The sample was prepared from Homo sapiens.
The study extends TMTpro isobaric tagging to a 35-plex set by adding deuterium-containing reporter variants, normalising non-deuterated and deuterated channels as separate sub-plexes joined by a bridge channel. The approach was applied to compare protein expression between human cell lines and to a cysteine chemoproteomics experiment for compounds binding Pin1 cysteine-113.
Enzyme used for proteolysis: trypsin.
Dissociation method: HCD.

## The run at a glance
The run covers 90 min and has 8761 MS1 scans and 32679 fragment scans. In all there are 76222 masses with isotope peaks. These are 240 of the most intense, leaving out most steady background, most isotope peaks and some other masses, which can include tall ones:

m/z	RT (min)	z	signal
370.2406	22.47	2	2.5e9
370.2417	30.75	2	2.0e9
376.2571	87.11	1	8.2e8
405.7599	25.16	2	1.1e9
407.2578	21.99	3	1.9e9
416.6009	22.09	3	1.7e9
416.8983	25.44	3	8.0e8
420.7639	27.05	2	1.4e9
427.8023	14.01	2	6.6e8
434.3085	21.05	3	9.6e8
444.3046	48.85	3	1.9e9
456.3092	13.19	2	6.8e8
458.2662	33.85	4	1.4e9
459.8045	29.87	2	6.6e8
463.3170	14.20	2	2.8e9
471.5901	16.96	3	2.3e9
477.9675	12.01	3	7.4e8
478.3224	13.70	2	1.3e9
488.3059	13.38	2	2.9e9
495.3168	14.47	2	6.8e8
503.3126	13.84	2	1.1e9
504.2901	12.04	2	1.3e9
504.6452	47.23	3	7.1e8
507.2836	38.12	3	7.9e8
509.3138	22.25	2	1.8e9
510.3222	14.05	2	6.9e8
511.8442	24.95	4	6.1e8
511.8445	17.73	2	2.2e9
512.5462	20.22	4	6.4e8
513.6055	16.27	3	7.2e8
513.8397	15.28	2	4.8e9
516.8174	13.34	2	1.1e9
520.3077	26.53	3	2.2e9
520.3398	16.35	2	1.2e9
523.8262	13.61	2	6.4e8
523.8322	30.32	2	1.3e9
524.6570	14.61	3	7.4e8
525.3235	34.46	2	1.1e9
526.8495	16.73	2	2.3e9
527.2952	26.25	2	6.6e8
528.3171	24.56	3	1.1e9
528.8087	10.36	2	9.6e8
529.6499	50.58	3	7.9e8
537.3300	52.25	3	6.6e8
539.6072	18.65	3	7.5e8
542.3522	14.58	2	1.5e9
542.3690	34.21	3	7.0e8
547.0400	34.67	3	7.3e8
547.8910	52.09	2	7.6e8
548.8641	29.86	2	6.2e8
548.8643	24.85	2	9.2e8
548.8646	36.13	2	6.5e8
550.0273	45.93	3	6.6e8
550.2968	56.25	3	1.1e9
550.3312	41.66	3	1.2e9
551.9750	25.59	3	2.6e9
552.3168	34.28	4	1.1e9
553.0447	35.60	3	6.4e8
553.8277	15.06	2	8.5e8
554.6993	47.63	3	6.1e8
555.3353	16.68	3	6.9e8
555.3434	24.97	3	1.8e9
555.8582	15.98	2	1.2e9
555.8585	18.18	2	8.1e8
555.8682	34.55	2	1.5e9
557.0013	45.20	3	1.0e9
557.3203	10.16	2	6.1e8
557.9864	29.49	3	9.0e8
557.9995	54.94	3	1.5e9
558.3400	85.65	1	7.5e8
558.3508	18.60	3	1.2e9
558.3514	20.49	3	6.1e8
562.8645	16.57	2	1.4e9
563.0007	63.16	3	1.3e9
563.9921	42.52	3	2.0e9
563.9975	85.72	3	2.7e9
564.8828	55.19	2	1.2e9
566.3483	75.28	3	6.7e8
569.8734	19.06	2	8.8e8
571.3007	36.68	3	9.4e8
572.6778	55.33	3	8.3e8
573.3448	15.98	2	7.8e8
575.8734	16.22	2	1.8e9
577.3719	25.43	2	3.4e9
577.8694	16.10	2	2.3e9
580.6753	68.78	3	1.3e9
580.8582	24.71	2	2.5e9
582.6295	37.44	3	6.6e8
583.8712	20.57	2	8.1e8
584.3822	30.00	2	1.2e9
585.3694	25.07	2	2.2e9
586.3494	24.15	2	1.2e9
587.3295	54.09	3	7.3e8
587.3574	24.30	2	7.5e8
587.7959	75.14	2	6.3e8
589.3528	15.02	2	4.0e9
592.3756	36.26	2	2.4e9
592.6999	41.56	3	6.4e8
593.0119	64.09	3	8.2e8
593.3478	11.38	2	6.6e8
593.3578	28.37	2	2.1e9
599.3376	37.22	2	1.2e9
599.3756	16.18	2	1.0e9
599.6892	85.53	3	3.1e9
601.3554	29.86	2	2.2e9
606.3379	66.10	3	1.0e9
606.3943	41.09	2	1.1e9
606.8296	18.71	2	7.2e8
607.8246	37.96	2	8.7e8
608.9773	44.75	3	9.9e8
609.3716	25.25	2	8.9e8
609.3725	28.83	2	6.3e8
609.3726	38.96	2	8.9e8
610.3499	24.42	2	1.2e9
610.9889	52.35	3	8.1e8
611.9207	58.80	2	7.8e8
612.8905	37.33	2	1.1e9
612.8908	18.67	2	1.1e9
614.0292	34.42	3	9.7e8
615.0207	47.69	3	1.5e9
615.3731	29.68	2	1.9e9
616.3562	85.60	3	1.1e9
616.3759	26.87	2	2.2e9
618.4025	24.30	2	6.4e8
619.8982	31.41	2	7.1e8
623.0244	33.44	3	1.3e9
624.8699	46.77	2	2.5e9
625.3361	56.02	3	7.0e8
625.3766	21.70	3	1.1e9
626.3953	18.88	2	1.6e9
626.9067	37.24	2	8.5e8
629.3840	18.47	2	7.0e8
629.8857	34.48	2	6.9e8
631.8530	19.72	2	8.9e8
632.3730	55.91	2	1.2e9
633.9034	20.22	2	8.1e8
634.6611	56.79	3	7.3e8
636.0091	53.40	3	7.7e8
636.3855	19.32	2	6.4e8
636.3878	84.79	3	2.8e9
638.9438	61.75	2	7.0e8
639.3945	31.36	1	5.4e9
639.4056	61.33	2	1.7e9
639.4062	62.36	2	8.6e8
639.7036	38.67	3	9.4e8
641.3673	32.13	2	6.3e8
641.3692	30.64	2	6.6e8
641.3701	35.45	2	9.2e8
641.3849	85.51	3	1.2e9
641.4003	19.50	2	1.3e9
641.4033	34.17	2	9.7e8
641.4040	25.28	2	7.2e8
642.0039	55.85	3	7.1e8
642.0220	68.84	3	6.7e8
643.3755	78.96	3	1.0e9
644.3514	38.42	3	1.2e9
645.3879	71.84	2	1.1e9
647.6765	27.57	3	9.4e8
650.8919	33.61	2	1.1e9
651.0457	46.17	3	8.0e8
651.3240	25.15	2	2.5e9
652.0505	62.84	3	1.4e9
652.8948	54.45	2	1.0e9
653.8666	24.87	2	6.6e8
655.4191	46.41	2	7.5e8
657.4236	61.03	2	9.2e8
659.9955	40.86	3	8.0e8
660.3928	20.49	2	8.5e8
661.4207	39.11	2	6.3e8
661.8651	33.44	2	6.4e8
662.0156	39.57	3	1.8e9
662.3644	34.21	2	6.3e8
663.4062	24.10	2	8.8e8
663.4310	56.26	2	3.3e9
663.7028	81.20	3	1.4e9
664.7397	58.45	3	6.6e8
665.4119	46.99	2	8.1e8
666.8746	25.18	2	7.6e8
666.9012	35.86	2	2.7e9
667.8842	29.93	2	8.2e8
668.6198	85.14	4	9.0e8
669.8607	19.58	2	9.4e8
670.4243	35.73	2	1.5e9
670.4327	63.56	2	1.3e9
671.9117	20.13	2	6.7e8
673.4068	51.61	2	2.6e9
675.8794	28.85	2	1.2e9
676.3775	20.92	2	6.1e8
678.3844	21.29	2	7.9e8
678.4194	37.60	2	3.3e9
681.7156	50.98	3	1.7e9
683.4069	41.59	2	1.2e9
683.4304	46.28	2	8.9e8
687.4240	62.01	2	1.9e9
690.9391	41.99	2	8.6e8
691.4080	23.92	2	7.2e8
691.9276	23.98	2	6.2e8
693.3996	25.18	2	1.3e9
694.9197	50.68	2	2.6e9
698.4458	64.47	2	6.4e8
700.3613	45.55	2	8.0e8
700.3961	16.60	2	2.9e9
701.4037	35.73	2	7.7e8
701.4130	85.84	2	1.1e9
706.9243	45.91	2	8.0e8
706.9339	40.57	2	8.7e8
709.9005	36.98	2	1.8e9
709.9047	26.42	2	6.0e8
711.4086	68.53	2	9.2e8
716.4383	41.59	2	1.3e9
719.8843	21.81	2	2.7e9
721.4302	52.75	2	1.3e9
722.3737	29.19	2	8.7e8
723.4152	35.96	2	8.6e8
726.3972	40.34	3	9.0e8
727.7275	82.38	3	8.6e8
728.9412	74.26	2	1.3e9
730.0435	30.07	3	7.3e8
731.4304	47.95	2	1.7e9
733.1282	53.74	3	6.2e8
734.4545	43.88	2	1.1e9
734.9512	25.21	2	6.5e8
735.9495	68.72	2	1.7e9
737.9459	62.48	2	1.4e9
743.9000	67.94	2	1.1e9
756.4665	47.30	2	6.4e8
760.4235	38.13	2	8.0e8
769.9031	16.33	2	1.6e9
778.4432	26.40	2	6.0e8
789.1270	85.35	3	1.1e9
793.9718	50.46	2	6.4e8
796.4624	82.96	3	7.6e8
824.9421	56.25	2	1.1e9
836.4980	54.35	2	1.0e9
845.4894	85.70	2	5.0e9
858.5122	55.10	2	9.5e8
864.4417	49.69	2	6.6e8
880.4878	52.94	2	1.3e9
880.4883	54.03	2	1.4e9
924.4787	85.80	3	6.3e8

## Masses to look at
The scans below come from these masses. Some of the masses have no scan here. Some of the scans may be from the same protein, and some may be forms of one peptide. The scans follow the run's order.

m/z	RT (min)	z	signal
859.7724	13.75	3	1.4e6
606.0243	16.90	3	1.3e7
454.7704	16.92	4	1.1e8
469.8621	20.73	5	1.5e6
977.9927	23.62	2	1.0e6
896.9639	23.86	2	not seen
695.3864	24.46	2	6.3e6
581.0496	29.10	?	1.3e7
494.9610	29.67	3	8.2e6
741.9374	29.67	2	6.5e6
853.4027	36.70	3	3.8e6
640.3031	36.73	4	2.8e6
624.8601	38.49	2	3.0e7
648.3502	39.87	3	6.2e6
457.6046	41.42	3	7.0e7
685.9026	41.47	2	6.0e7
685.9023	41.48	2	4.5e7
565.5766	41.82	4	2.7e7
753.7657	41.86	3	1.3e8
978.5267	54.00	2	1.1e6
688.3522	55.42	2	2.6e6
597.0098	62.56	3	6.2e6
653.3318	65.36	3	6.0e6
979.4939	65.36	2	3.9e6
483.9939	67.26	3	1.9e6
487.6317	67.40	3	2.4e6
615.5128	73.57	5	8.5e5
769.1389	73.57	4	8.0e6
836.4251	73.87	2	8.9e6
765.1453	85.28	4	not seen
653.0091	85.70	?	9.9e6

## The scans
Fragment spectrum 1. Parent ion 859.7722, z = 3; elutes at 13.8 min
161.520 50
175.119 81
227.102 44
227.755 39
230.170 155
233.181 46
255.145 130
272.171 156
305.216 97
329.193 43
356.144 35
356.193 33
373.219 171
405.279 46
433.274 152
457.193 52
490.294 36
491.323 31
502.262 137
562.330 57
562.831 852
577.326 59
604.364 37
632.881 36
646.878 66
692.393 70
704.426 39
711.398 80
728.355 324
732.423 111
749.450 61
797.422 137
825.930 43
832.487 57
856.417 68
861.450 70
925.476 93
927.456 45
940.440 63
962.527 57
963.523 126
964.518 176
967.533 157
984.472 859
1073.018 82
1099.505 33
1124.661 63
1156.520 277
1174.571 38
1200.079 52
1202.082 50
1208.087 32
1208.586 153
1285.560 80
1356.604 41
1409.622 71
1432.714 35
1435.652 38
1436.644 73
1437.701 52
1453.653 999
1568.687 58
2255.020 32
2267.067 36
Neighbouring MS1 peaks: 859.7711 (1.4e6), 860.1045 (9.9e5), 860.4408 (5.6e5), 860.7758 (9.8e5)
What each peak is: y1 +R at 175.119, y2 +P at 272.171, y3 +T at 373.219, y4 +E at 502.262, y6 +PE at 728.355, y7 +Q at 856.417, y8 +A at 927.456, y9 +G at 984.472, y10 +D at 1099.505, y11 +G at 1156.520, y12 +E at 1285.560, y13 +A at 1356.604, y14 +P at 1453.653, y15 +D at 1568.687, y18 2+ +GSK(+304.21) at 1073.018, b1 +(+304.21)-Q at 433.274, b2 +G at 490.294, b3 +S at 577.326, b5 +K(+304.21)D at 1124.661, b5 2+ at 562.831, b7 2+ +PA at 646.878, b8 2+ +E at 711.398, b10 2+ +GD at 797.422, b11 2+ +G at 825.930, b12 2+ +A at 861.450, b13 2+ +Q at 925.476, y2-NH3 at 255.145, y3-NH3 at 356.193, y14-H2O at 1435.652, y14-NH3 at 1436.644, a1 at 405.279, PE internal at 227.102, PEE internal at 356.144, PEET internal at 457.193, GSK(+304.21)D internal at 692.393, SK(+304.21)DP internal at 732.423, tag ion at 305.216
Interpretation: (+304.21)-QGSK(+304.21)DPAEGDGAQPEETPR [high]
Source protein: Neutral alpha-glucosidase AB (GANAB, Q14697)

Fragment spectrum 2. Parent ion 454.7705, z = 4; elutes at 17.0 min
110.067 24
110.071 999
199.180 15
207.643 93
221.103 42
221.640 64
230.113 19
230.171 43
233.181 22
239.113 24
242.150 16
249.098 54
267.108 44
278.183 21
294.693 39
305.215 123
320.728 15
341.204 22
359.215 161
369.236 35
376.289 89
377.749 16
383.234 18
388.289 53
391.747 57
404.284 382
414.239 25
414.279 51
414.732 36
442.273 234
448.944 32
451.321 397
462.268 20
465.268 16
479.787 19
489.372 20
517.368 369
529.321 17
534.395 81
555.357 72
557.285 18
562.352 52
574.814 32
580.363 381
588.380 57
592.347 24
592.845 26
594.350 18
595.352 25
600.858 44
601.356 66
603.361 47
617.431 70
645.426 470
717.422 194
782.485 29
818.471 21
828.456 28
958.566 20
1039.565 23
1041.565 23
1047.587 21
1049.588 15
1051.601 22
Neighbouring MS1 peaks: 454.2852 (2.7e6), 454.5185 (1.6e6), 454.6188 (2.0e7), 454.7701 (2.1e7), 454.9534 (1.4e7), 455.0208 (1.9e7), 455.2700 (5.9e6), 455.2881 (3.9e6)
What each peak is: y1 +K(+304.21) at 451.321, y2 +H at 588.380, y2 2+ at 294.693, y3 +E at 717.422, y3 2+ at 359.215, y4 +T at 818.471, y7 2+ +TTQ at 574.814, b1 +(+304.21)-H at 442.273, b1 2+ at 221.640, b2 +L at 555.357, b2 2+ at 278.183, a1 at 414.279, TQ internal at 230.113, EH-CO internal at 239.113, EH-H2O internal at 249.098, EH internal at 267.108, imm(H) at 110.071, tag ion at 305.215
Interpretation: (+304.21)-HLITTQTEHK(+304.21) [high]
Source protein: Cysteine desulfurase (NFS1, Q9Y697)

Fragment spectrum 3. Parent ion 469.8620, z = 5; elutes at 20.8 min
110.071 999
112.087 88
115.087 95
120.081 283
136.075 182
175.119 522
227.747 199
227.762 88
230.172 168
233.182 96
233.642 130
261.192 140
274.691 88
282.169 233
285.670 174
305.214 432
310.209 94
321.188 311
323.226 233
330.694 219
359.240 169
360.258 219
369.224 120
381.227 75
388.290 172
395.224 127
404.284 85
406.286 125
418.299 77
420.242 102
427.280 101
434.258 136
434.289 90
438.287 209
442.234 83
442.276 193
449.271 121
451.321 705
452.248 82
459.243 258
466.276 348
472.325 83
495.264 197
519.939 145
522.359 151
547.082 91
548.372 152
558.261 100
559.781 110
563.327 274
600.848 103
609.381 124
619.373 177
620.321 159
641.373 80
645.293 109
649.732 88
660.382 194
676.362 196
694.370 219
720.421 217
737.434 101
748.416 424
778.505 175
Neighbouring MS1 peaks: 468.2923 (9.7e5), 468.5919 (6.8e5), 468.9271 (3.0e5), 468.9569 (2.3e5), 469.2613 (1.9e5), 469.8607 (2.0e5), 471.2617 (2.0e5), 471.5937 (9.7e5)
What each peak is: none
Interpretation: not identified

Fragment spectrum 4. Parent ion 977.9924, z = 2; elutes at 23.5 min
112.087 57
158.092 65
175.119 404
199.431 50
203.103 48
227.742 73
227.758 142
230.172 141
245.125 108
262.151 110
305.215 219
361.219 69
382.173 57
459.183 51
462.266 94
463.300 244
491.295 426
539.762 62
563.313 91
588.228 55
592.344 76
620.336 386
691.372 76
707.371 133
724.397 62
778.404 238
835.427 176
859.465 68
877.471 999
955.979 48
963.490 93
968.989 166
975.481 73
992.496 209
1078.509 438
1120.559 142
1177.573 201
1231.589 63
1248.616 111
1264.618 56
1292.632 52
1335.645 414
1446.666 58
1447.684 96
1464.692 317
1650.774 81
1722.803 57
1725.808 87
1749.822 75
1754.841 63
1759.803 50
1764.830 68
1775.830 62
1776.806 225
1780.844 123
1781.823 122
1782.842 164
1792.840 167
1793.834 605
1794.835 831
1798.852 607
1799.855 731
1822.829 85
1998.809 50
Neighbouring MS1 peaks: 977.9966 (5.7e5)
What each peak is: y1 +R at 175.119, y2 +S at 262.151, y3 +V at 361.219, y4 +T at 462.266, y5 +T at 563.313, y6 +Q at 691.372, y7 +S at 778.404, y8 +V at 877.471, y9 +D at 992.496, y10 +Q at 1120.559, y11 +Q at 1248.616, y12 +S at 1335.645, y13 +E at 1464.692, b1 +(+304.21)-W at 491.295, b2 +E at 620.336, b3 +S at 707.371, b4 +Q at 835.427, b5 +Q at 963.490, b6 +D at 1078.509, b7 +V at 1177.573, b8 +S at 1264.618, y1-NH3 at 158.092, y2-NH3 at 245.125, y8-H2O at 859.465, y9-NH3 at 975.481, y11-NH3 at 1231.589, y13-H2O at 1446.666, a1 at 463.300, a2 at 592.344, precursor-H2O 2+ at 968.989, TT internal at 203.103, SQQD internal at 459.183, imm(R-NH3) at 112.087, tag ion at 305.215
Interpretation: (+304.21)-WESQQDVSQTTVSR [high]
Source protein: Kinesin-like protein KIF13B (KIF13B, Q9NQT8)

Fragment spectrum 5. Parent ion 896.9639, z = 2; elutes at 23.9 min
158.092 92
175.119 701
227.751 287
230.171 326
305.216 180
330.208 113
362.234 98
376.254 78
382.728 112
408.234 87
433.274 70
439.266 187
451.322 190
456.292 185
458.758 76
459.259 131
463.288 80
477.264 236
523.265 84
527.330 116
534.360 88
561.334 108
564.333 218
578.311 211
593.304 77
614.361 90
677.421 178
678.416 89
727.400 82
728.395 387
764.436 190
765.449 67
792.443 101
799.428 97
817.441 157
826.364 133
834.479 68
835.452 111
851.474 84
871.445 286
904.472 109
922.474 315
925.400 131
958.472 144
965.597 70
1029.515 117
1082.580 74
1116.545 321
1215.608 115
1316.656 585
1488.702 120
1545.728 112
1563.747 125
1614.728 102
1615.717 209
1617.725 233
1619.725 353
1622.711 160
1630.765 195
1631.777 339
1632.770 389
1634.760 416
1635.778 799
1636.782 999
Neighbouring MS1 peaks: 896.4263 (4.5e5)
What each peak is: y1 +R at 175.119, y4 +PLA at 456.292, y5 +A at 527.330, y6 +S at 614.361, y8 +PC(+57.02) at 871.445, y9 +S at 958.472, y10 +A at 1029.515, y11 +S at 1116.545, y12 +V at 1215.608, y13 +T at 1316.656, b1 +(+304.21)-G at 362.234, b2 +D at 477.264, b3 +T at 578.311, b6 +VSA at 835.452, b7 +S at 922.474, y1-NH3 at 158.092, y4-NH3 at 439.266, b2-H2O at 459.259, b6-H2O at 817.441, b7-H2O at 904.472, tag ion at 305.216
Interpretation: (+304.21)-GDTVSASPC(+57.02)SAPLAR [high]
Source protein: Superkiller complex protein 2 (SKIC2, Q15477)

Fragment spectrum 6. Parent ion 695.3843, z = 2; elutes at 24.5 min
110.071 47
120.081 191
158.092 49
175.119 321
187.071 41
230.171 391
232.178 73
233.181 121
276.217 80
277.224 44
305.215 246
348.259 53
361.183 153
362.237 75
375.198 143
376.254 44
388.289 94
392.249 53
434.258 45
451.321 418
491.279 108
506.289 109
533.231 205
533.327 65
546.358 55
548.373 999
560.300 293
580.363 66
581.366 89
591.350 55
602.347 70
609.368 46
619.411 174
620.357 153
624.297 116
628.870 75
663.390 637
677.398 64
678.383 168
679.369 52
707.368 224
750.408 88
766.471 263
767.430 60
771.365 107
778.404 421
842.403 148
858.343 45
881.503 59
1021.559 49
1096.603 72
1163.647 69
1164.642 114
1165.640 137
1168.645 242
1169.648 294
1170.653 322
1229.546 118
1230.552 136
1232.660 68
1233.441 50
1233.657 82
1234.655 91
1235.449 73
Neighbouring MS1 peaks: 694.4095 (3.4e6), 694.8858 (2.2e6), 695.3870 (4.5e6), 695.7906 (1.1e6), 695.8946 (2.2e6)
What each peak is: y1 +K(+304.21) at 451.321, y2 +P at 548.373, y3 +A at 619.411, y4 +F at 766.471, y5 +D at 881.503, b1 +(+304.21)-G at 362.237, b3 +M(+15.99)D at 624.297, b4 +F at 771.365, b5 +A at 842.403, b3-CH4SO at 560.300, b4-CH4SO at 707.368, b5-CH4SO at 778.404, precursor-CH4SO 2+ at 663.390, imm(F) at 120.081, tag ion at 305.215
Interpretation: (+304.21)-GM(+15.99)DFAPK(+304.21) [fairly high]
Source protein: Superkiller complex protein 2 (SKIC2, Q15477)

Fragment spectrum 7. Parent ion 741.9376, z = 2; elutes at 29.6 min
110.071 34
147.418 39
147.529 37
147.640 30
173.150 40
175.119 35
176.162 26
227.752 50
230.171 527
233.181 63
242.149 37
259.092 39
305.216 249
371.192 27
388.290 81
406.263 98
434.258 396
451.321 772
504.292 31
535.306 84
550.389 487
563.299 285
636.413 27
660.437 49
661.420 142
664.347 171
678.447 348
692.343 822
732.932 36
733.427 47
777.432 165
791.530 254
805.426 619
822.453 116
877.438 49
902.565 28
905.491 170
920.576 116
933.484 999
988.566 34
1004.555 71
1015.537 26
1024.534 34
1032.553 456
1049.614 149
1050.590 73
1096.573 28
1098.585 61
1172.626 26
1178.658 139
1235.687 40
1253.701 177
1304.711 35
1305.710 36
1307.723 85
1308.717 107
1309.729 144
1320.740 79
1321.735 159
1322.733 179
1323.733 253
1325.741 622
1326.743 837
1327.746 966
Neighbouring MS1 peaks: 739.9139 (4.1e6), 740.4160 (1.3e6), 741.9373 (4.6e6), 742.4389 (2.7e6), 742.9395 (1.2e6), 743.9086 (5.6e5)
What each peak is: y1 +K(+304.21) at 451.321, y2 +V at 550.389, y3 +Q at 678.447, y4 +L at 791.530, y5 +E at 920.576, y6 +E at 1049.614, b1 +(+304.21)-E at 434.258, b2 +E at 563.299, b3 +E at 692.343, b4 +L at 805.426, b5 +Q at 933.484, b6 +V at 1032.553, y3-H2O at 660.437, y3-NH3 at 661.420, y5-H2O at 902.565, b6-NH3 at 1015.537, a1 at 406.263, a2 at 535.306, a3 at 664.347, a4 at 777.432, a5 at 905.491, a6 at 1004.555, precursor-H2O 2+ at 732.932, precursor-NH3 2+ at 733.427, LQ internal at 242.149, EE internal at 259.092, ELQ internal at 371.192, tag ion at 305.216
Interpretation: (+304.21)-EEELQVK(+304.21) [high]
Source protein: Butyrophilin subfamily 2 member A1 (BTN2A1, Q7KYR7)

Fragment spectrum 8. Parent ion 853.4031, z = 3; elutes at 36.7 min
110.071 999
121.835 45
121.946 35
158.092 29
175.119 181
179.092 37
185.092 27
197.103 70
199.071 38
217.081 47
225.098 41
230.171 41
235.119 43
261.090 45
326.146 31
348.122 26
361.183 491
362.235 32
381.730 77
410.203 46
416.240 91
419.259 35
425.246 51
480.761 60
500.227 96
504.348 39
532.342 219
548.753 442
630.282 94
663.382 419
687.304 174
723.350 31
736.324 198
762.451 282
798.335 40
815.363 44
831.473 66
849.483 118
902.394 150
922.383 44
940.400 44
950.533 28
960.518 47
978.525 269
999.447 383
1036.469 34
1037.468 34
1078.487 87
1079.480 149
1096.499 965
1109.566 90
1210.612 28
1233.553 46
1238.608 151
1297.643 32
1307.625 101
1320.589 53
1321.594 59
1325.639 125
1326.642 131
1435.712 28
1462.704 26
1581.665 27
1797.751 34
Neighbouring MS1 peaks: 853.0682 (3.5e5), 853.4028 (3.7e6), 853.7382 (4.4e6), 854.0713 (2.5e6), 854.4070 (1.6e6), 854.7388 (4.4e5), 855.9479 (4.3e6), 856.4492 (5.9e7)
What each peak is: y1 +R at 175.119, y3 +GE at 361.183, y6 +PGD at 630.282, y7 +G at 687.304, y8 +Q at 815.363, y9 +S at 902.394, y10 +P at 999.447, y10 2+ at 500.227, y11 +P at 1096.499, y11 2+ at 548.753, y12 +H at 1233.553, y13 +S at 1320.589, b1 +(+304.21)-G at 362.235, b2 +G at 419.259, b3 +L at 532.342, b4 +M at 663.382, b5 +V at 762.451, b6 +S at 849.483, b7 +E at 978.525, b8 +M at 1109.566, b9 +E at 1238.608, b10 +S at 1325.639, b11 +H at 1462.704, y1-NH3 at 158.092, y8-NH3 at 798.335, y11-H2O at 1078.487, y11-NH3 at 1079.480, b6-H2O at 831.473, b7-H2O at 960.518, b10-H2O at 1307.625, a3 at 504.348, a7 at 950.533, a9 at 1210.612, a10 at 1297.643, PS internal at 185.092, SH-CO internal at 197.103, SE-H2O internal at 199.071, SE internal at 217.081, SH internal at 225.098, HP internal at 235.119, EM internal at 261.090, SEM internal at 348.122, PPSQ internal at 410.203, imm(H) at 110.071, y13 M+1 at 1321.594, b10 M+1 at 1326.642
Interpretation: (+304.21)-GGLMVSEMESHPPSQGPGDGER [high]
Source protein: Pre-mRNA-processing factor 40 homolog A (PRPF40A, O75400)

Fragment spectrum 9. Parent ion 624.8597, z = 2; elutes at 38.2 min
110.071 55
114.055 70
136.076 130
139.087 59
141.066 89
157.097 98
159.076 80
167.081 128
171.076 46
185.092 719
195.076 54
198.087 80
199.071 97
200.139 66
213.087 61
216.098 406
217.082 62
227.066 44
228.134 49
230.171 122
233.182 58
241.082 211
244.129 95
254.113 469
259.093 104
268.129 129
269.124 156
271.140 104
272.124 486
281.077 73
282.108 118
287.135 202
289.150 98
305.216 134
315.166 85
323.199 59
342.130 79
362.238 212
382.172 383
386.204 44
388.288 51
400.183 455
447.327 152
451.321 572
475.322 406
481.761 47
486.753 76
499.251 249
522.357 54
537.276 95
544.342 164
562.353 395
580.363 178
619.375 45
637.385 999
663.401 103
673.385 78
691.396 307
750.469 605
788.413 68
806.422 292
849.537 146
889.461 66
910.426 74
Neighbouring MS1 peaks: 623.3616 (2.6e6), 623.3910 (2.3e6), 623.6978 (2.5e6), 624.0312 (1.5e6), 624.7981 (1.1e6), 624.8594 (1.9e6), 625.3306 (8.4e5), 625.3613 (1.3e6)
What each peak is: y1 +K(+304.21) at 451.321, y2 +E at 580.363, y3 +G at 637.385, y4 +L at 750.469, y5 +V at 849.537, b1 +(+42.01)-A at 114.055, b2 +A at 185.092, b3 +S at 272.124, b4 +Q at 400.183, b5 +V at 499.251, y2-H2O at 562.353, y3-H2O at 619.375, b2-H2O at 167.081, b3-H2O at 254.113, b4-H2O at 382.172, a2 at 157.097, a3 at 244.129, AS-H2O internal at 141.066, AS internal at 159.076, SQ-H2O internal at 198.087, QV-CO internal at 200.139, SQ internal at 216.098, QV internal at 228.134, ASQ-H2O internal at 269.124, ASQ internal at 287.135, SQV internal at 315.166, ASQV internal at 386.204, tag ion at 305.216
Interpretation: (+42.01)-AASQVLGEK(+304.21) [high]
Source protein: UbiA prenyltransferase domain-containing protein 1 (UBIAD1, Q9Y5Z9)

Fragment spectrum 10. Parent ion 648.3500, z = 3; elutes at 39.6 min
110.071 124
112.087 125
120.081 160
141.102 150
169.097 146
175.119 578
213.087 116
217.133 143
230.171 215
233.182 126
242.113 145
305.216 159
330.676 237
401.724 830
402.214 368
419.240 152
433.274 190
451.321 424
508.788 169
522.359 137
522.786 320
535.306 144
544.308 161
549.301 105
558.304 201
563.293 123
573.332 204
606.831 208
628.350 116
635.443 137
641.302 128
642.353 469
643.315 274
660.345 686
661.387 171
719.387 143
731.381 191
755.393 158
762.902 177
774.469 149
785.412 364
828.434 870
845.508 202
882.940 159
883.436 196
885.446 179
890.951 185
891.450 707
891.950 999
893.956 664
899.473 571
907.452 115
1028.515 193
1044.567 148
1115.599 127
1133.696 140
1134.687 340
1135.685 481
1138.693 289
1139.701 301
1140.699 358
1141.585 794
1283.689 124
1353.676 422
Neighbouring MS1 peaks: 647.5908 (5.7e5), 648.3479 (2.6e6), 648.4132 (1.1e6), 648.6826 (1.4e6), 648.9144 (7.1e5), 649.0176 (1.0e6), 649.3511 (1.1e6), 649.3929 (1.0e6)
What each peak is: y1 +R at 175.119, y3 +PF at 419.240, y5 +GS at 563.293, y6 +P at 660.345, y6 2+ at 330.676, y7 +A at 731.381, y8 +P at 828.434, y9 +A at 899.473, y10 +E at 1028.515, y13 +PDL at 1353.676, y14 2+ +R at 755.393, b4 2+ at 401.724, b6 +LE at 1044.567, b6 2+ at 522.786, b7 +A at 1115.599, b7 2+ at 558.304, b8 2+ +P at 606.831, b9 +A at 1283.689, b9 2+ at 642.353, b11 2+ +PG at 719.387, b12 2+ +S at 762.902, y3-NH3 at 402.214, y6-NH3 at 643.315, b2-NH3 at 573.332, b4-NH3 at 785.412, b7-H2O 2+ at 549.301, AP-CO internal at 141.102, AP internal at 169.097, PD internal at 213.087, PGS internal at 242.113, imm(R-NH3) at 112.087, imm(F) at 120.081, tag ion at 305.216
Interpretation: (+304.21)-ERPDLEAPAPGSPFR [high]
Source protein: Kinesin-like protein KIF13B (KIF13B, Q9NQT8)

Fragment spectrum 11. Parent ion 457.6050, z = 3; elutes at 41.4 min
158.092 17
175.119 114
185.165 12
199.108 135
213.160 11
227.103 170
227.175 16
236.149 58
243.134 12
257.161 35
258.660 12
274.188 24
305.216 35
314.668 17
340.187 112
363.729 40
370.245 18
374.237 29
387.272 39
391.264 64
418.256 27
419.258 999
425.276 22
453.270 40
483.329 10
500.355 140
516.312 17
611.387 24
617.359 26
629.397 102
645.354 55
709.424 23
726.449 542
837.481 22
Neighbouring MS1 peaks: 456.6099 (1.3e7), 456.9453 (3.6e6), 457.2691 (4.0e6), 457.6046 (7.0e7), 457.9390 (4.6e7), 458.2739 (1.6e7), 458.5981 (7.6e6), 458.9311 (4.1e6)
What each peak is: y1 +R at 175.119, y2 +V at 274.188, y3 +L at 387.272, y4 +L at 500.355, y5 +E at 629.397, y6 +P at 726.449, y6 2+ at 363.729, b1 +(+304.21)-N at 419.258, b2 +P at 516.312, b3 +E at 645.354, y1-NH3 at 158.092, y2-NH3 at 257.161, y3-NH3 at 370.245, y4-NH3 at 483.329, y5-H2O at 611.387, y6-NH3 at 709.424, y7-H2O at 837.481, a1 at 391.264, a3 at 617.359, LV-CO internal at 185.165, PE-CO internal at 199.108, LV internal at 213.160, PE internal at 227.103, LL internal at 227.175, EL internal at 243.134, PEL internal at 340.187, PELL internal at 453.270, tag ion at 305.216
Interpretation: (+304.21)-NPEPELLVR [high]
Source protein: Neutral alpha-glucosidase AB (GANAB, Q14697)

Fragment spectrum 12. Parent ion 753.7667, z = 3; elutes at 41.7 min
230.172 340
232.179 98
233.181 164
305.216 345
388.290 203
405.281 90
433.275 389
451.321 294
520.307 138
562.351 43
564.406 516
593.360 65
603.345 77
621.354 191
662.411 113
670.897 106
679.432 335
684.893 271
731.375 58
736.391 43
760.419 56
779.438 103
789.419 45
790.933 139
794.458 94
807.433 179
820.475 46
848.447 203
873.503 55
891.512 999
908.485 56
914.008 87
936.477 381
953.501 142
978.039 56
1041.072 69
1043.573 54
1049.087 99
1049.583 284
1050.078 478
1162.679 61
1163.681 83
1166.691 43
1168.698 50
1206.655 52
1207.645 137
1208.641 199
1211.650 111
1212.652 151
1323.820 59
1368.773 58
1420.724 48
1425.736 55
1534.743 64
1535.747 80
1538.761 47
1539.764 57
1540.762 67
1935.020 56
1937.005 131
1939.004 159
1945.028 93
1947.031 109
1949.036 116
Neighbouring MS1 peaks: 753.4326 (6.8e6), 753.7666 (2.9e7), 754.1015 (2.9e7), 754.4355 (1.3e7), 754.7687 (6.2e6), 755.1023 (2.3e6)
What each peak is: y1 +K(+304.21) at 451.321, y2 +L at 564.406, y3 +D at 679.432, y4 +D at 794.458, y5 +P at 891.512, y6 +K(+304.21) at 1323.820, y6 2+ at 662.411, y10 2+ at 914.008, b1 +(+304.21)-Q at 433.275, b2 +S at 520.307, b3 +T at 621.354, b4 +W at 807.433, b5 +E at 936.477, b6 +K(+304.21) at 1368.773, b6 2+ at 684.893, b8 2+ +PD at 790.933, b9 2+ +D at 848.447, y5-H2O at 873.503, b3-H2O at 603.345, b4-H2O at 789.419, a1 at 405.281, a3 at 593.360, a4 at 779.438, a5 at 908.485, EK(+304.21) internal at 562.351, K(+304.21)PDD internal at 760.419, tag ion at 305.216
Interpretation: (+304.21)-QSTWEK(+304.21)PDDLK(+304.21) [high]
Source protein: Pre-mRNA-processing factor 40 homolog A (PRPF40A, O75400)

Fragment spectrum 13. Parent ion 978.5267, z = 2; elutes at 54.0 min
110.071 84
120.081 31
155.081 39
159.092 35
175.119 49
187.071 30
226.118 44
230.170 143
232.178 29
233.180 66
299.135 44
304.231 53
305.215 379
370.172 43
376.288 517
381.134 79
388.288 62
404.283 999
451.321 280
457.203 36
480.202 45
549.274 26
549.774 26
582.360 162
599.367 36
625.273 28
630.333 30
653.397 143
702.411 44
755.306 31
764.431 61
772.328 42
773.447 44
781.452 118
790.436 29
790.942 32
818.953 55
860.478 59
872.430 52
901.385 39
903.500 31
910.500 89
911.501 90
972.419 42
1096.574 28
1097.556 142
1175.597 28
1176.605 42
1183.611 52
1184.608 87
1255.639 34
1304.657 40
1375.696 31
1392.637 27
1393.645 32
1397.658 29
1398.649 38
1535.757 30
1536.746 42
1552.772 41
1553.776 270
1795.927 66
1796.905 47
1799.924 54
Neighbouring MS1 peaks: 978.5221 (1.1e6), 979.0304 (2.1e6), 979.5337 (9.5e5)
What each peak is: y1 +K(+304.21) at 451.321, y2 +M at 582.360, y3 +A at 653.397, y4 +Q at 781.452, y5 +E at 910.500, y6 +W at 1096.574, y7 +S at 1183.611, y11 at 1552.772, b1 +(+304.21)-V at 404.283, b4 +PSN at 702.411, b5 +A at 773.447, b6 +S at 860.478, b8 +WE at 1175.597, y4-NH3 at 764.431, y11-NH3 at 1535.757, a1 at 376.288, PSN internal at 299.135, PSNA internal at 370.172, PSNAS internal at 457.203, imm(W) at 159.092, tag ion at 305.215, y5 M+1 at 911.501
Interpretation: (+304.21)-VPSNASWEQAMK(+304.21) [high]
Source protein: Pre-mRNA-processing factor 40 homolog A (PRPF40A, O75400) (or a close relative)

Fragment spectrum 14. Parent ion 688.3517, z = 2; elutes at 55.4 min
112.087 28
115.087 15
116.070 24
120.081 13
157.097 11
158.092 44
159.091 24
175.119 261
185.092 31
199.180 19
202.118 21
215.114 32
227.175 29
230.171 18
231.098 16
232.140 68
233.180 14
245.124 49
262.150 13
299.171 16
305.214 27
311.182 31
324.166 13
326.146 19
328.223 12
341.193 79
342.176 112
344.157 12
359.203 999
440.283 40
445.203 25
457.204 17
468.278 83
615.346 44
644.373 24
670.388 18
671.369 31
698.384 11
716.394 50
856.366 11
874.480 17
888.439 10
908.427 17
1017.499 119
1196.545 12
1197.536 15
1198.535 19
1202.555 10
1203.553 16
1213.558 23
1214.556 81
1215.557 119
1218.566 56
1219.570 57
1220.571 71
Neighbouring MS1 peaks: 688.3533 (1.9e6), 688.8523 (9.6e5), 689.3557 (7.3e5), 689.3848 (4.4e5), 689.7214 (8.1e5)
What each peak is: y1 +R at 175.119, y2 +S at 262.150, y3 +P at 359.203, y7 at 908.427, b1 +(+304.21)-Y at 468.278, b2 +F at 615.346, b3 +T at 716.394, b5 +WD at 1017.499, y1-NH3 at 158.092, y2-NH3 at 245.124, y3-H2O at 341.193, y3-NH3 at 342.176, y4-NH3 at 457.204, b3-H2O at 698.384, a1 at 440.283, PS-CO internal at 157.097, PS internal at 185.092, imm(R-NH3) at 112.087, imm(F) at 120.081, imm(W) at 159.091, tag ion at 305.214
Interpretation: (+304.21)-YFTWDPSR [high]
Source protein: Neutral alpha-glucosidase AB (GANAB, Q14697)

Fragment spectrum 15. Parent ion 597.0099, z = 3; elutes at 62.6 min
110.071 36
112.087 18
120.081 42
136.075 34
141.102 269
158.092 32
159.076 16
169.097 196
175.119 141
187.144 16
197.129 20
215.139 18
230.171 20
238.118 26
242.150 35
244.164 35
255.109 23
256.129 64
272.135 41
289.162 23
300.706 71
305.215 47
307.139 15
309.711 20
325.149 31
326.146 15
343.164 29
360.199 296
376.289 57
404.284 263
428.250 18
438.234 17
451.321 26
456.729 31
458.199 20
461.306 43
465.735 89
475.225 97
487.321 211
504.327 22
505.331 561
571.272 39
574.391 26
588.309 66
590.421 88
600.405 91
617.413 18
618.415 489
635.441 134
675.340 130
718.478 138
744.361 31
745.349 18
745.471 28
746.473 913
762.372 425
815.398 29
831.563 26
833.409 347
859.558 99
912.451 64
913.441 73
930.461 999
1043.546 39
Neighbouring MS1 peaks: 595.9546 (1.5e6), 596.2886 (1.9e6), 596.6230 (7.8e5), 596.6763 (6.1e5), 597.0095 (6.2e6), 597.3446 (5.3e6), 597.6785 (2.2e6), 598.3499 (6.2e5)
What each peak is: y1 +R at 175.119, y2 +N at 289.162, y3 +A at 360.199, y4 +D at 475.225, y4 2+ at 238.118, y5 +L at 588.309, y6 +S at 675.340, y7 +S at 762.372, y8 +A at 833.409, y9 +P at 930.461, y9 2+ at 465.735, y10 +I at 1043.546, b1 +(+304.21)-V at 404.284, b2 +T at 505.331, b3 +L at 618.415, b4 +Q at 746.473, b5 +I at 859.558, y1-NH3 at 158.092, y2-NH3 at 272.135, y4-NH3 at 458.199, y7-H2O at 744.361, y7-NH3 at 745.349, y8-H2O at 815.398, y9-H2O at 912.451, y9-NH3 at 913.441, y9-H2O 2+ at 456.729, b2-H2O at 487.321, b3-H2O at 600.405, a1 at 376.289, a3 at 590.421, a4 at 718.478, a5 at 831.563, PA-CO internal at 141.102, AS internal at 159.076, PA internal at 169.097, TL-CO internal at 187.144, TL-H2O internal at 197.129, TL internal at 215.139, LQ internal at 242.150, PAS internal at 256.129, PASSLD internal at 571.272, imm(R-NH3) at 112.087, tag ion at 305.215
Interpretation: (+304.21)-VTLQIPASSLDANR [high]
Source protein: Kinesin-like protein KIF13B (KIF13B, Q9NQT8)

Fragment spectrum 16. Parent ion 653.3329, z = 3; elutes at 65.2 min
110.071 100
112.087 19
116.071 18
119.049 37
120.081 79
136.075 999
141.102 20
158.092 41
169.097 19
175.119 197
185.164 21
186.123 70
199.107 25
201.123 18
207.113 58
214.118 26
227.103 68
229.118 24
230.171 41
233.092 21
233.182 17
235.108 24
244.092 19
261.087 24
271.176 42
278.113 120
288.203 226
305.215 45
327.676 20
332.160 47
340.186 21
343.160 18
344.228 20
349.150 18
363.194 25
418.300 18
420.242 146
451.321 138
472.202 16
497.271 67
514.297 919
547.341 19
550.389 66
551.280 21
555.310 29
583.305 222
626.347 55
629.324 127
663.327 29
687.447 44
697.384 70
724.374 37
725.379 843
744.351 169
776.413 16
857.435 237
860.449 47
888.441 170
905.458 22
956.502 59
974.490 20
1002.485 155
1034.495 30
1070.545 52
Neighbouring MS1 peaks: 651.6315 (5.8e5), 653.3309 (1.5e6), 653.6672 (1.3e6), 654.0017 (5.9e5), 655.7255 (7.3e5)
What each peak is: y1 +R at 175.119, y2 +L at 288.203, y4 +PE at 514.297, y5 +D at 629.324, y6 +D at 744.351, y7 +L at 857.435, y8 +V at 956.502, y9 +N at 1070.545, b1 +(+304.21)-D at 420.242, b2 +Y at 583.305, b4 +AA at 725.379, b5 +Y at 888.441, b6 +N at 1002.485, y1-NH3 at 158.092, y2-NH3 at 271.176, y4-NH3 at 497.271, a2 at 555.310, a3 at 626.347, a4 at 697.384, a5 at 860.449, a6 at 974.490, NV-CO internal at 186.123, PE-CO internal at 199.107, LD-CO internal at 201.123, YA-CO internal at 207.113, NV internal at 214.118, PE internal at 227.103, LD internal at 229.118, YA internal at 235.108, YN internal at 278.113, PEL internal at 340.186, AYN internal at 349.150, imm(R-NH3) at 112.087, imm(Y) at 136.075, tag ion at 305.215
Interpretation: (+304.21)-DYAAYNVLDDPELR [high]
Source protein: Glutaredoxin-related protein 5, mitochondrial (GLRX5, Q86SX6)

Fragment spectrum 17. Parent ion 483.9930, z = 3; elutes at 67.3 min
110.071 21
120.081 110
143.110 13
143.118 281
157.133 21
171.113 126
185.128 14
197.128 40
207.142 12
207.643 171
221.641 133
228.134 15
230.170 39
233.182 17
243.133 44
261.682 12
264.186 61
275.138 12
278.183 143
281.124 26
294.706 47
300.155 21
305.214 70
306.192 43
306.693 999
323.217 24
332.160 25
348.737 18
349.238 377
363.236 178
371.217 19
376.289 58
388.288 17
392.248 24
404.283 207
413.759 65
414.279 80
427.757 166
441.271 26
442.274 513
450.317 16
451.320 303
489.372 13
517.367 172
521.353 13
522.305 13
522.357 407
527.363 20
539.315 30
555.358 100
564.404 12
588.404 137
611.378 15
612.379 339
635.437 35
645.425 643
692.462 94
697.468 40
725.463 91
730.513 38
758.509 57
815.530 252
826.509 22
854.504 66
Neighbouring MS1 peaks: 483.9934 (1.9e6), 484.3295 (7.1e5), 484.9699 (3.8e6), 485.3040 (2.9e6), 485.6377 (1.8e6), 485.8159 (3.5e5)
What each peak is: y1 +K(+304.21) at 451.320, y2 +A at 522.357, y2 2+ at 261.682, y3 +L at 635.437, y4 +G at 692.462, b1 +(+304.21)-V at 404.283, b2 +I at 517.367, b3 +A at 588.404, b4 +G at 645.425, b5 +I at 758.509, b6 +G at 815.530, a1 at 376.289, a2 at 489.372, a5 at 730.513, GIG internal at 228.134, tag ion at 305.214
Interpretation: (+304.21)-VIAGIGLAK(+304.21) [high]
Source protein: Isoform 4 of E3 ubiquitin-protein ligase NEDD4 (NEDD4, P46934-4)

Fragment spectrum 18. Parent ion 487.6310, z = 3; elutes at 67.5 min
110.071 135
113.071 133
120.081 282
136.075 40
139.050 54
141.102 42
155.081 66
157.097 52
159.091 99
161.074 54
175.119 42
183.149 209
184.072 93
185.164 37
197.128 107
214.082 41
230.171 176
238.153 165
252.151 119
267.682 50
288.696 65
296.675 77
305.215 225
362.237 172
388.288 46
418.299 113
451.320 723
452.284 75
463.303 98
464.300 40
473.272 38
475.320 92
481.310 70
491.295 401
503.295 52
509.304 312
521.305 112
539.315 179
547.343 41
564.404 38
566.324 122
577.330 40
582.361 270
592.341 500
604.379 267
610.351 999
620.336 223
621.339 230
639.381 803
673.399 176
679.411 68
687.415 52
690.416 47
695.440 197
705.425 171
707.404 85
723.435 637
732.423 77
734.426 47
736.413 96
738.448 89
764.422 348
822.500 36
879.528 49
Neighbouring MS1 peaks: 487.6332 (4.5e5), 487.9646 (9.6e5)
What each peak is: y1 +K(+304.21) at 451.320, y2 +M at 582.361, y3 +G at 639.381, y4 +V at 738.448, b1 +(+304.21)-G at 362.237, b2 +F at 509.304, b3 +T at 610.351, b4 +L at 723.435, b5 +V at 822.500, b6 +G at 879.528, b2-H2O at 491.295, b3-H2O at 592.341, b4-H2O at 705.425, a2 at 481.310, a4 at 695.440, VG internal at 157.097, imm(F) at 120.081, tag ion at 305.215
Interpretation: (+304.21)-GFTLVGMK(+304.21) [high]
Source protein: Nucleoside diphosphate kinase, mitochondrial (NME4, O00746)

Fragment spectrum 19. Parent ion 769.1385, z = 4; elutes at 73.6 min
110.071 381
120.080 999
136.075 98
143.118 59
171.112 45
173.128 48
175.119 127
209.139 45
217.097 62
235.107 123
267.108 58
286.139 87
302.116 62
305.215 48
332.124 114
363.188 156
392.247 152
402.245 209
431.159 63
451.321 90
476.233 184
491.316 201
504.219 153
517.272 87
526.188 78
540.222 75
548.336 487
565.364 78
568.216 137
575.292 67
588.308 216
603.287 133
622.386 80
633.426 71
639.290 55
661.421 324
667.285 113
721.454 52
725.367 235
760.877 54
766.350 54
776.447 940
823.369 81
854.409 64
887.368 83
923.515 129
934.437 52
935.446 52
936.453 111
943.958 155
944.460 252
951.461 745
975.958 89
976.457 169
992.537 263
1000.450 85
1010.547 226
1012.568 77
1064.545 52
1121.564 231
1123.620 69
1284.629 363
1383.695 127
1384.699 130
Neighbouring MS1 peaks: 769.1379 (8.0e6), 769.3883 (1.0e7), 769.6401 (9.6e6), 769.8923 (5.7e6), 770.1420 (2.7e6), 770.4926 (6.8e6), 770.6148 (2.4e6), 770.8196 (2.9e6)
What each peak is: y1 +R at 175.119, y3 +NL at 402.245, y4 +D at 517.272, y5 +A at 588.308, y6 +H at 725.367, y6 2+ at 363.188, y7 +E at 854.409, y8 +P at 951.461, y8 2+ at 476.233, y9 +I at 1064.545, y10 +G at 1121.564, y11 +Y at 1284.629, y12 +V at 1383.695, y13 2+ +H at 760.877, y17 2+ at 975.958, b1 +(+304.21)-S at 392.247, b2 +V at 491.316, b3 +G at 548.336, b4 +L at 661.421, b5 +D at 776.447, b6 +F at 923.515, b7 +S at 1010.547, b8 +L at 1123.620, y8-NH3 at 934.437, y17-CH4SO 2+ at 943.958, b7-H2O at 992.537, a4 at 633.426, GL-CO internal at 143.118, GL internal at 171.112, FS-H2O internal at 217.097, FS internal at 235.107, EH internal at 267.108, GLD internal at 286.139, PGM(+15.99) internal at 302.116, PGM(+15.99)E internal at 431.159, PGM(+15.99)EH internal at 568.216, PGM(+15.99)EHV internal at 667.285, imm(H) at 110.071, imm(F) at 120.080, imm(Y) at 136.075, tag ion at 305.215, y8-NH3 M+1 at 935.446, y17-CH4SO 2+ M+1 at 944.460, y17 2+ M+1 at 976.457, y12 M+1 at 1384.699
Interpretation: (+304.21)-SVGLDFSLPGM(+15.99)EHVYGIPEHADNLR [fairly high] or (+304.21)-SVGLDFSLP(+15.99)GMEHVYGIPEHADNLR [very low]
Positional isomers that this scan does not fully resolve.
Source protein: Neutral alpha-glucosidase AB (GANAB, Q14697)

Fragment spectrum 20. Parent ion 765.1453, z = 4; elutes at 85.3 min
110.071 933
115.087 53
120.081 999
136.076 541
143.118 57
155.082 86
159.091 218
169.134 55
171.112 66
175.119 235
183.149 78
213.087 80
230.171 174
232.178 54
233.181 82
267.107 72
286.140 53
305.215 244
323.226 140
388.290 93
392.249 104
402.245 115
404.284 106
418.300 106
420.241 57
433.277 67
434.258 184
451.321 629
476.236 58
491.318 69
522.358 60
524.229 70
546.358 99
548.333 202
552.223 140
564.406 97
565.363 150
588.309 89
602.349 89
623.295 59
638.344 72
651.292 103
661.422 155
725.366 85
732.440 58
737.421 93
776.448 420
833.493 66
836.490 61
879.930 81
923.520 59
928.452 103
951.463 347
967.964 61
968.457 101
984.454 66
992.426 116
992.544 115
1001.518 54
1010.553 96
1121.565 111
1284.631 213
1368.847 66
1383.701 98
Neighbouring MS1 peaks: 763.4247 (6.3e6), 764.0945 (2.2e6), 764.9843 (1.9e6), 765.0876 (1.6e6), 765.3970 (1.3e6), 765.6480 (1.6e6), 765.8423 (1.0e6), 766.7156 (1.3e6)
Compared with scan 19, the neutral mass is about 15.97 Da lighter. The peaks in common include scan 19's y3, y5, y6, y8, y8 2+, y10, y11 and y12. Shifted by that mass, divided by the ion's charge: that scan's y17 2+ to 967.964.
What each peak is: y1 +R at 175.119, y3 +NL at 402.245, y5 +AD at 588.309, y6 +H at 725.366, y8 +PE at 951.463, y8 2+ at 476.236, y10 +GI at 1121.565, y11 +Y at 1284.631, y12 +V at 1383.701, y17 2+ at 967.964, b1 +(+304.21)-S at 392.249, b2 +V at 491.318, b3 +G at 548.333, b4 +L at 661.422, b5 +D at 776.448, b6 +F at 923.520, b7 +S at 1010.553, b7-H2O at 992.544, GL-CO internal at 143.118, PG internal at 155.082, GL internal at 171.112, EH internal at 267.107, GLD internal at 286.140, PGMEH internal at 552.223, PGMEHV internal at 651.292, imm(H) at 110.071, imm(F) at 120.081, imm(Y) at 136.076, tag ion at 305.215
Interpretation: (+304.21)-SVGLDFSLPGMEHVYGIPEHADNLR [high]
Source protein: Neutral alpha-glucosidase AB (GANAB, Q14697)

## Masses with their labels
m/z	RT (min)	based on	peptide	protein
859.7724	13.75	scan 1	(+304.21)-QGSK(+304.21)DPAEGDGAQPEETPR	GANAB
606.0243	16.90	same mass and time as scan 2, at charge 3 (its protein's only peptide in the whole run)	(+304.21)-HLITTQTEHK(+304.21)	NFS1 (rests on one peptide)
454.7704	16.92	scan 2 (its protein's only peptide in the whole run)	(+304.21)-HLITTQTEHK(+304.21)	NFS1 (rests on one peptide)
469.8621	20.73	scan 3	unlabelled	-
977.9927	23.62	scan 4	(+304.21)-WESQQDVSQTTVSR	KIF13B
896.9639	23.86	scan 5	(+304.21)-GDTVSASPC(+57.02)SAPLAR	SKIC2
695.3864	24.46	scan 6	(+304.21)-GM(+15.99)DFAPK(+304.21)	SKIC2
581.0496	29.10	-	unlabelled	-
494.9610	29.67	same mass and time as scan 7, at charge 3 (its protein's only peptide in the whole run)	(+304.21)-EEELQVK(+304.21)	BTN2A1 (rests on one peptide)
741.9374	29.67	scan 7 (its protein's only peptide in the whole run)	(+304.21)-EEELQVK(+304.21)	BTN2A1 (rests on one peptide)
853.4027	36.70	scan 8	(+304.21)-GGLMVSEMESHPPSQGPGDGER	PRPF40A
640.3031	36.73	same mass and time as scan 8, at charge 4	(+304.21)-GGLMVSEMESHPPSQGPGDGER	PRPF40A
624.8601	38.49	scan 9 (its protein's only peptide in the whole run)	(+42.01)-AASQVLGEK(+304.21)	UBIAD1 (rests on one peptide)
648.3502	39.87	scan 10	(+304.21)-ERPDLEAPAPGSPFR	KIF13B
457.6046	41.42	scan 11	(+304.21)-NPEPELLVR	GANAB
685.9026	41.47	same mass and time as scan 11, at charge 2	(+304.21)-NPEPELLVR	GANAB
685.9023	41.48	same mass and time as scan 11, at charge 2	(+304.21)-NPEPELLVR	GANAB
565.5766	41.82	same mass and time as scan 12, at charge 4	(+304.21)-QSTWEK(+304.21)PDDLK(+304.21)	PRPF40A
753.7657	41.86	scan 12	(+304.21)-QSTWEK(+304.21)PDDLK(+304.21)	PRPF40A
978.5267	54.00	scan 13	(+304.21)-VPSNASWEQAMK(+304.21)	PRPF40A (or a close relative)
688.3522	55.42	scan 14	(+304.21)-YFTWDPSR	GANAB
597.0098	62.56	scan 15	(+304.21)-VTLQIPASSLDANR	KIF13B
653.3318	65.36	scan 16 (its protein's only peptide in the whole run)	(+304.21)-DYAAYNVLDDPELR	GLRX5 (rests on one peptide)
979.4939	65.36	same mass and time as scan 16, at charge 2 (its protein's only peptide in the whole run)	(+304.21)-DYAAYNVLDDPELR	GLRX5 (rests on one peptide)
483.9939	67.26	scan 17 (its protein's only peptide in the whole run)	(+304.21)-VIAGIGLAK(+304.21)	NEDD4 (rests on one peptide)
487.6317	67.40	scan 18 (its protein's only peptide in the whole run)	(+304.21)-GFTLVGMK(+304.21)	NME4 (rests on one peptide)
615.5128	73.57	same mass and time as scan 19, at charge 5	(+304.21)-SVGLDFSLPGM(+15.99)EHVYGIPEHADNLR (site uncertain)	GANAB
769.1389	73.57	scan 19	(+304.21)-SVGLDFSLPGM(+15.99)EHVYGIPEHADNLR (site uncertain)	GANAB
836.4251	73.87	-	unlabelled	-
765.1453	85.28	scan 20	(+304.21)-SVGLDFSLPGMEHVYGIPEHADNLR	GANAB
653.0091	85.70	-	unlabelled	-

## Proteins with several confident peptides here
- Scans 1, 11, 14, 19 and 20: 4 peptides of Neutral alpha-glucosidase AB (GANAB, Q14697). These scans cover residues 188-206, 243-267, 438-445 and 654-662 of its 944 residues.
- Scans 4, 10 and 15: 3 peptides of Kinesin-like protein KIF13B (KIF13B, Q9NQT8). These scans cover residues 715-728, 1408-1421 and 1633-1647 of its 1826 residues.
- Scans 5 and 6: 2 peptides of Superkiller complex protein 2 (SKIC2, Q15477). These scans cover residues 193-199 and 239-253 of its 1246 residues.
- Scans 8, 12 and 13: 3 peptides of Pre-mRNA-processing factor 40 homolog A (PRPF40A, O75400). These scans cover residues 10-31, 165-175 and 409-420 of its 957 residues. 1 of the peptides could also come from a close relative.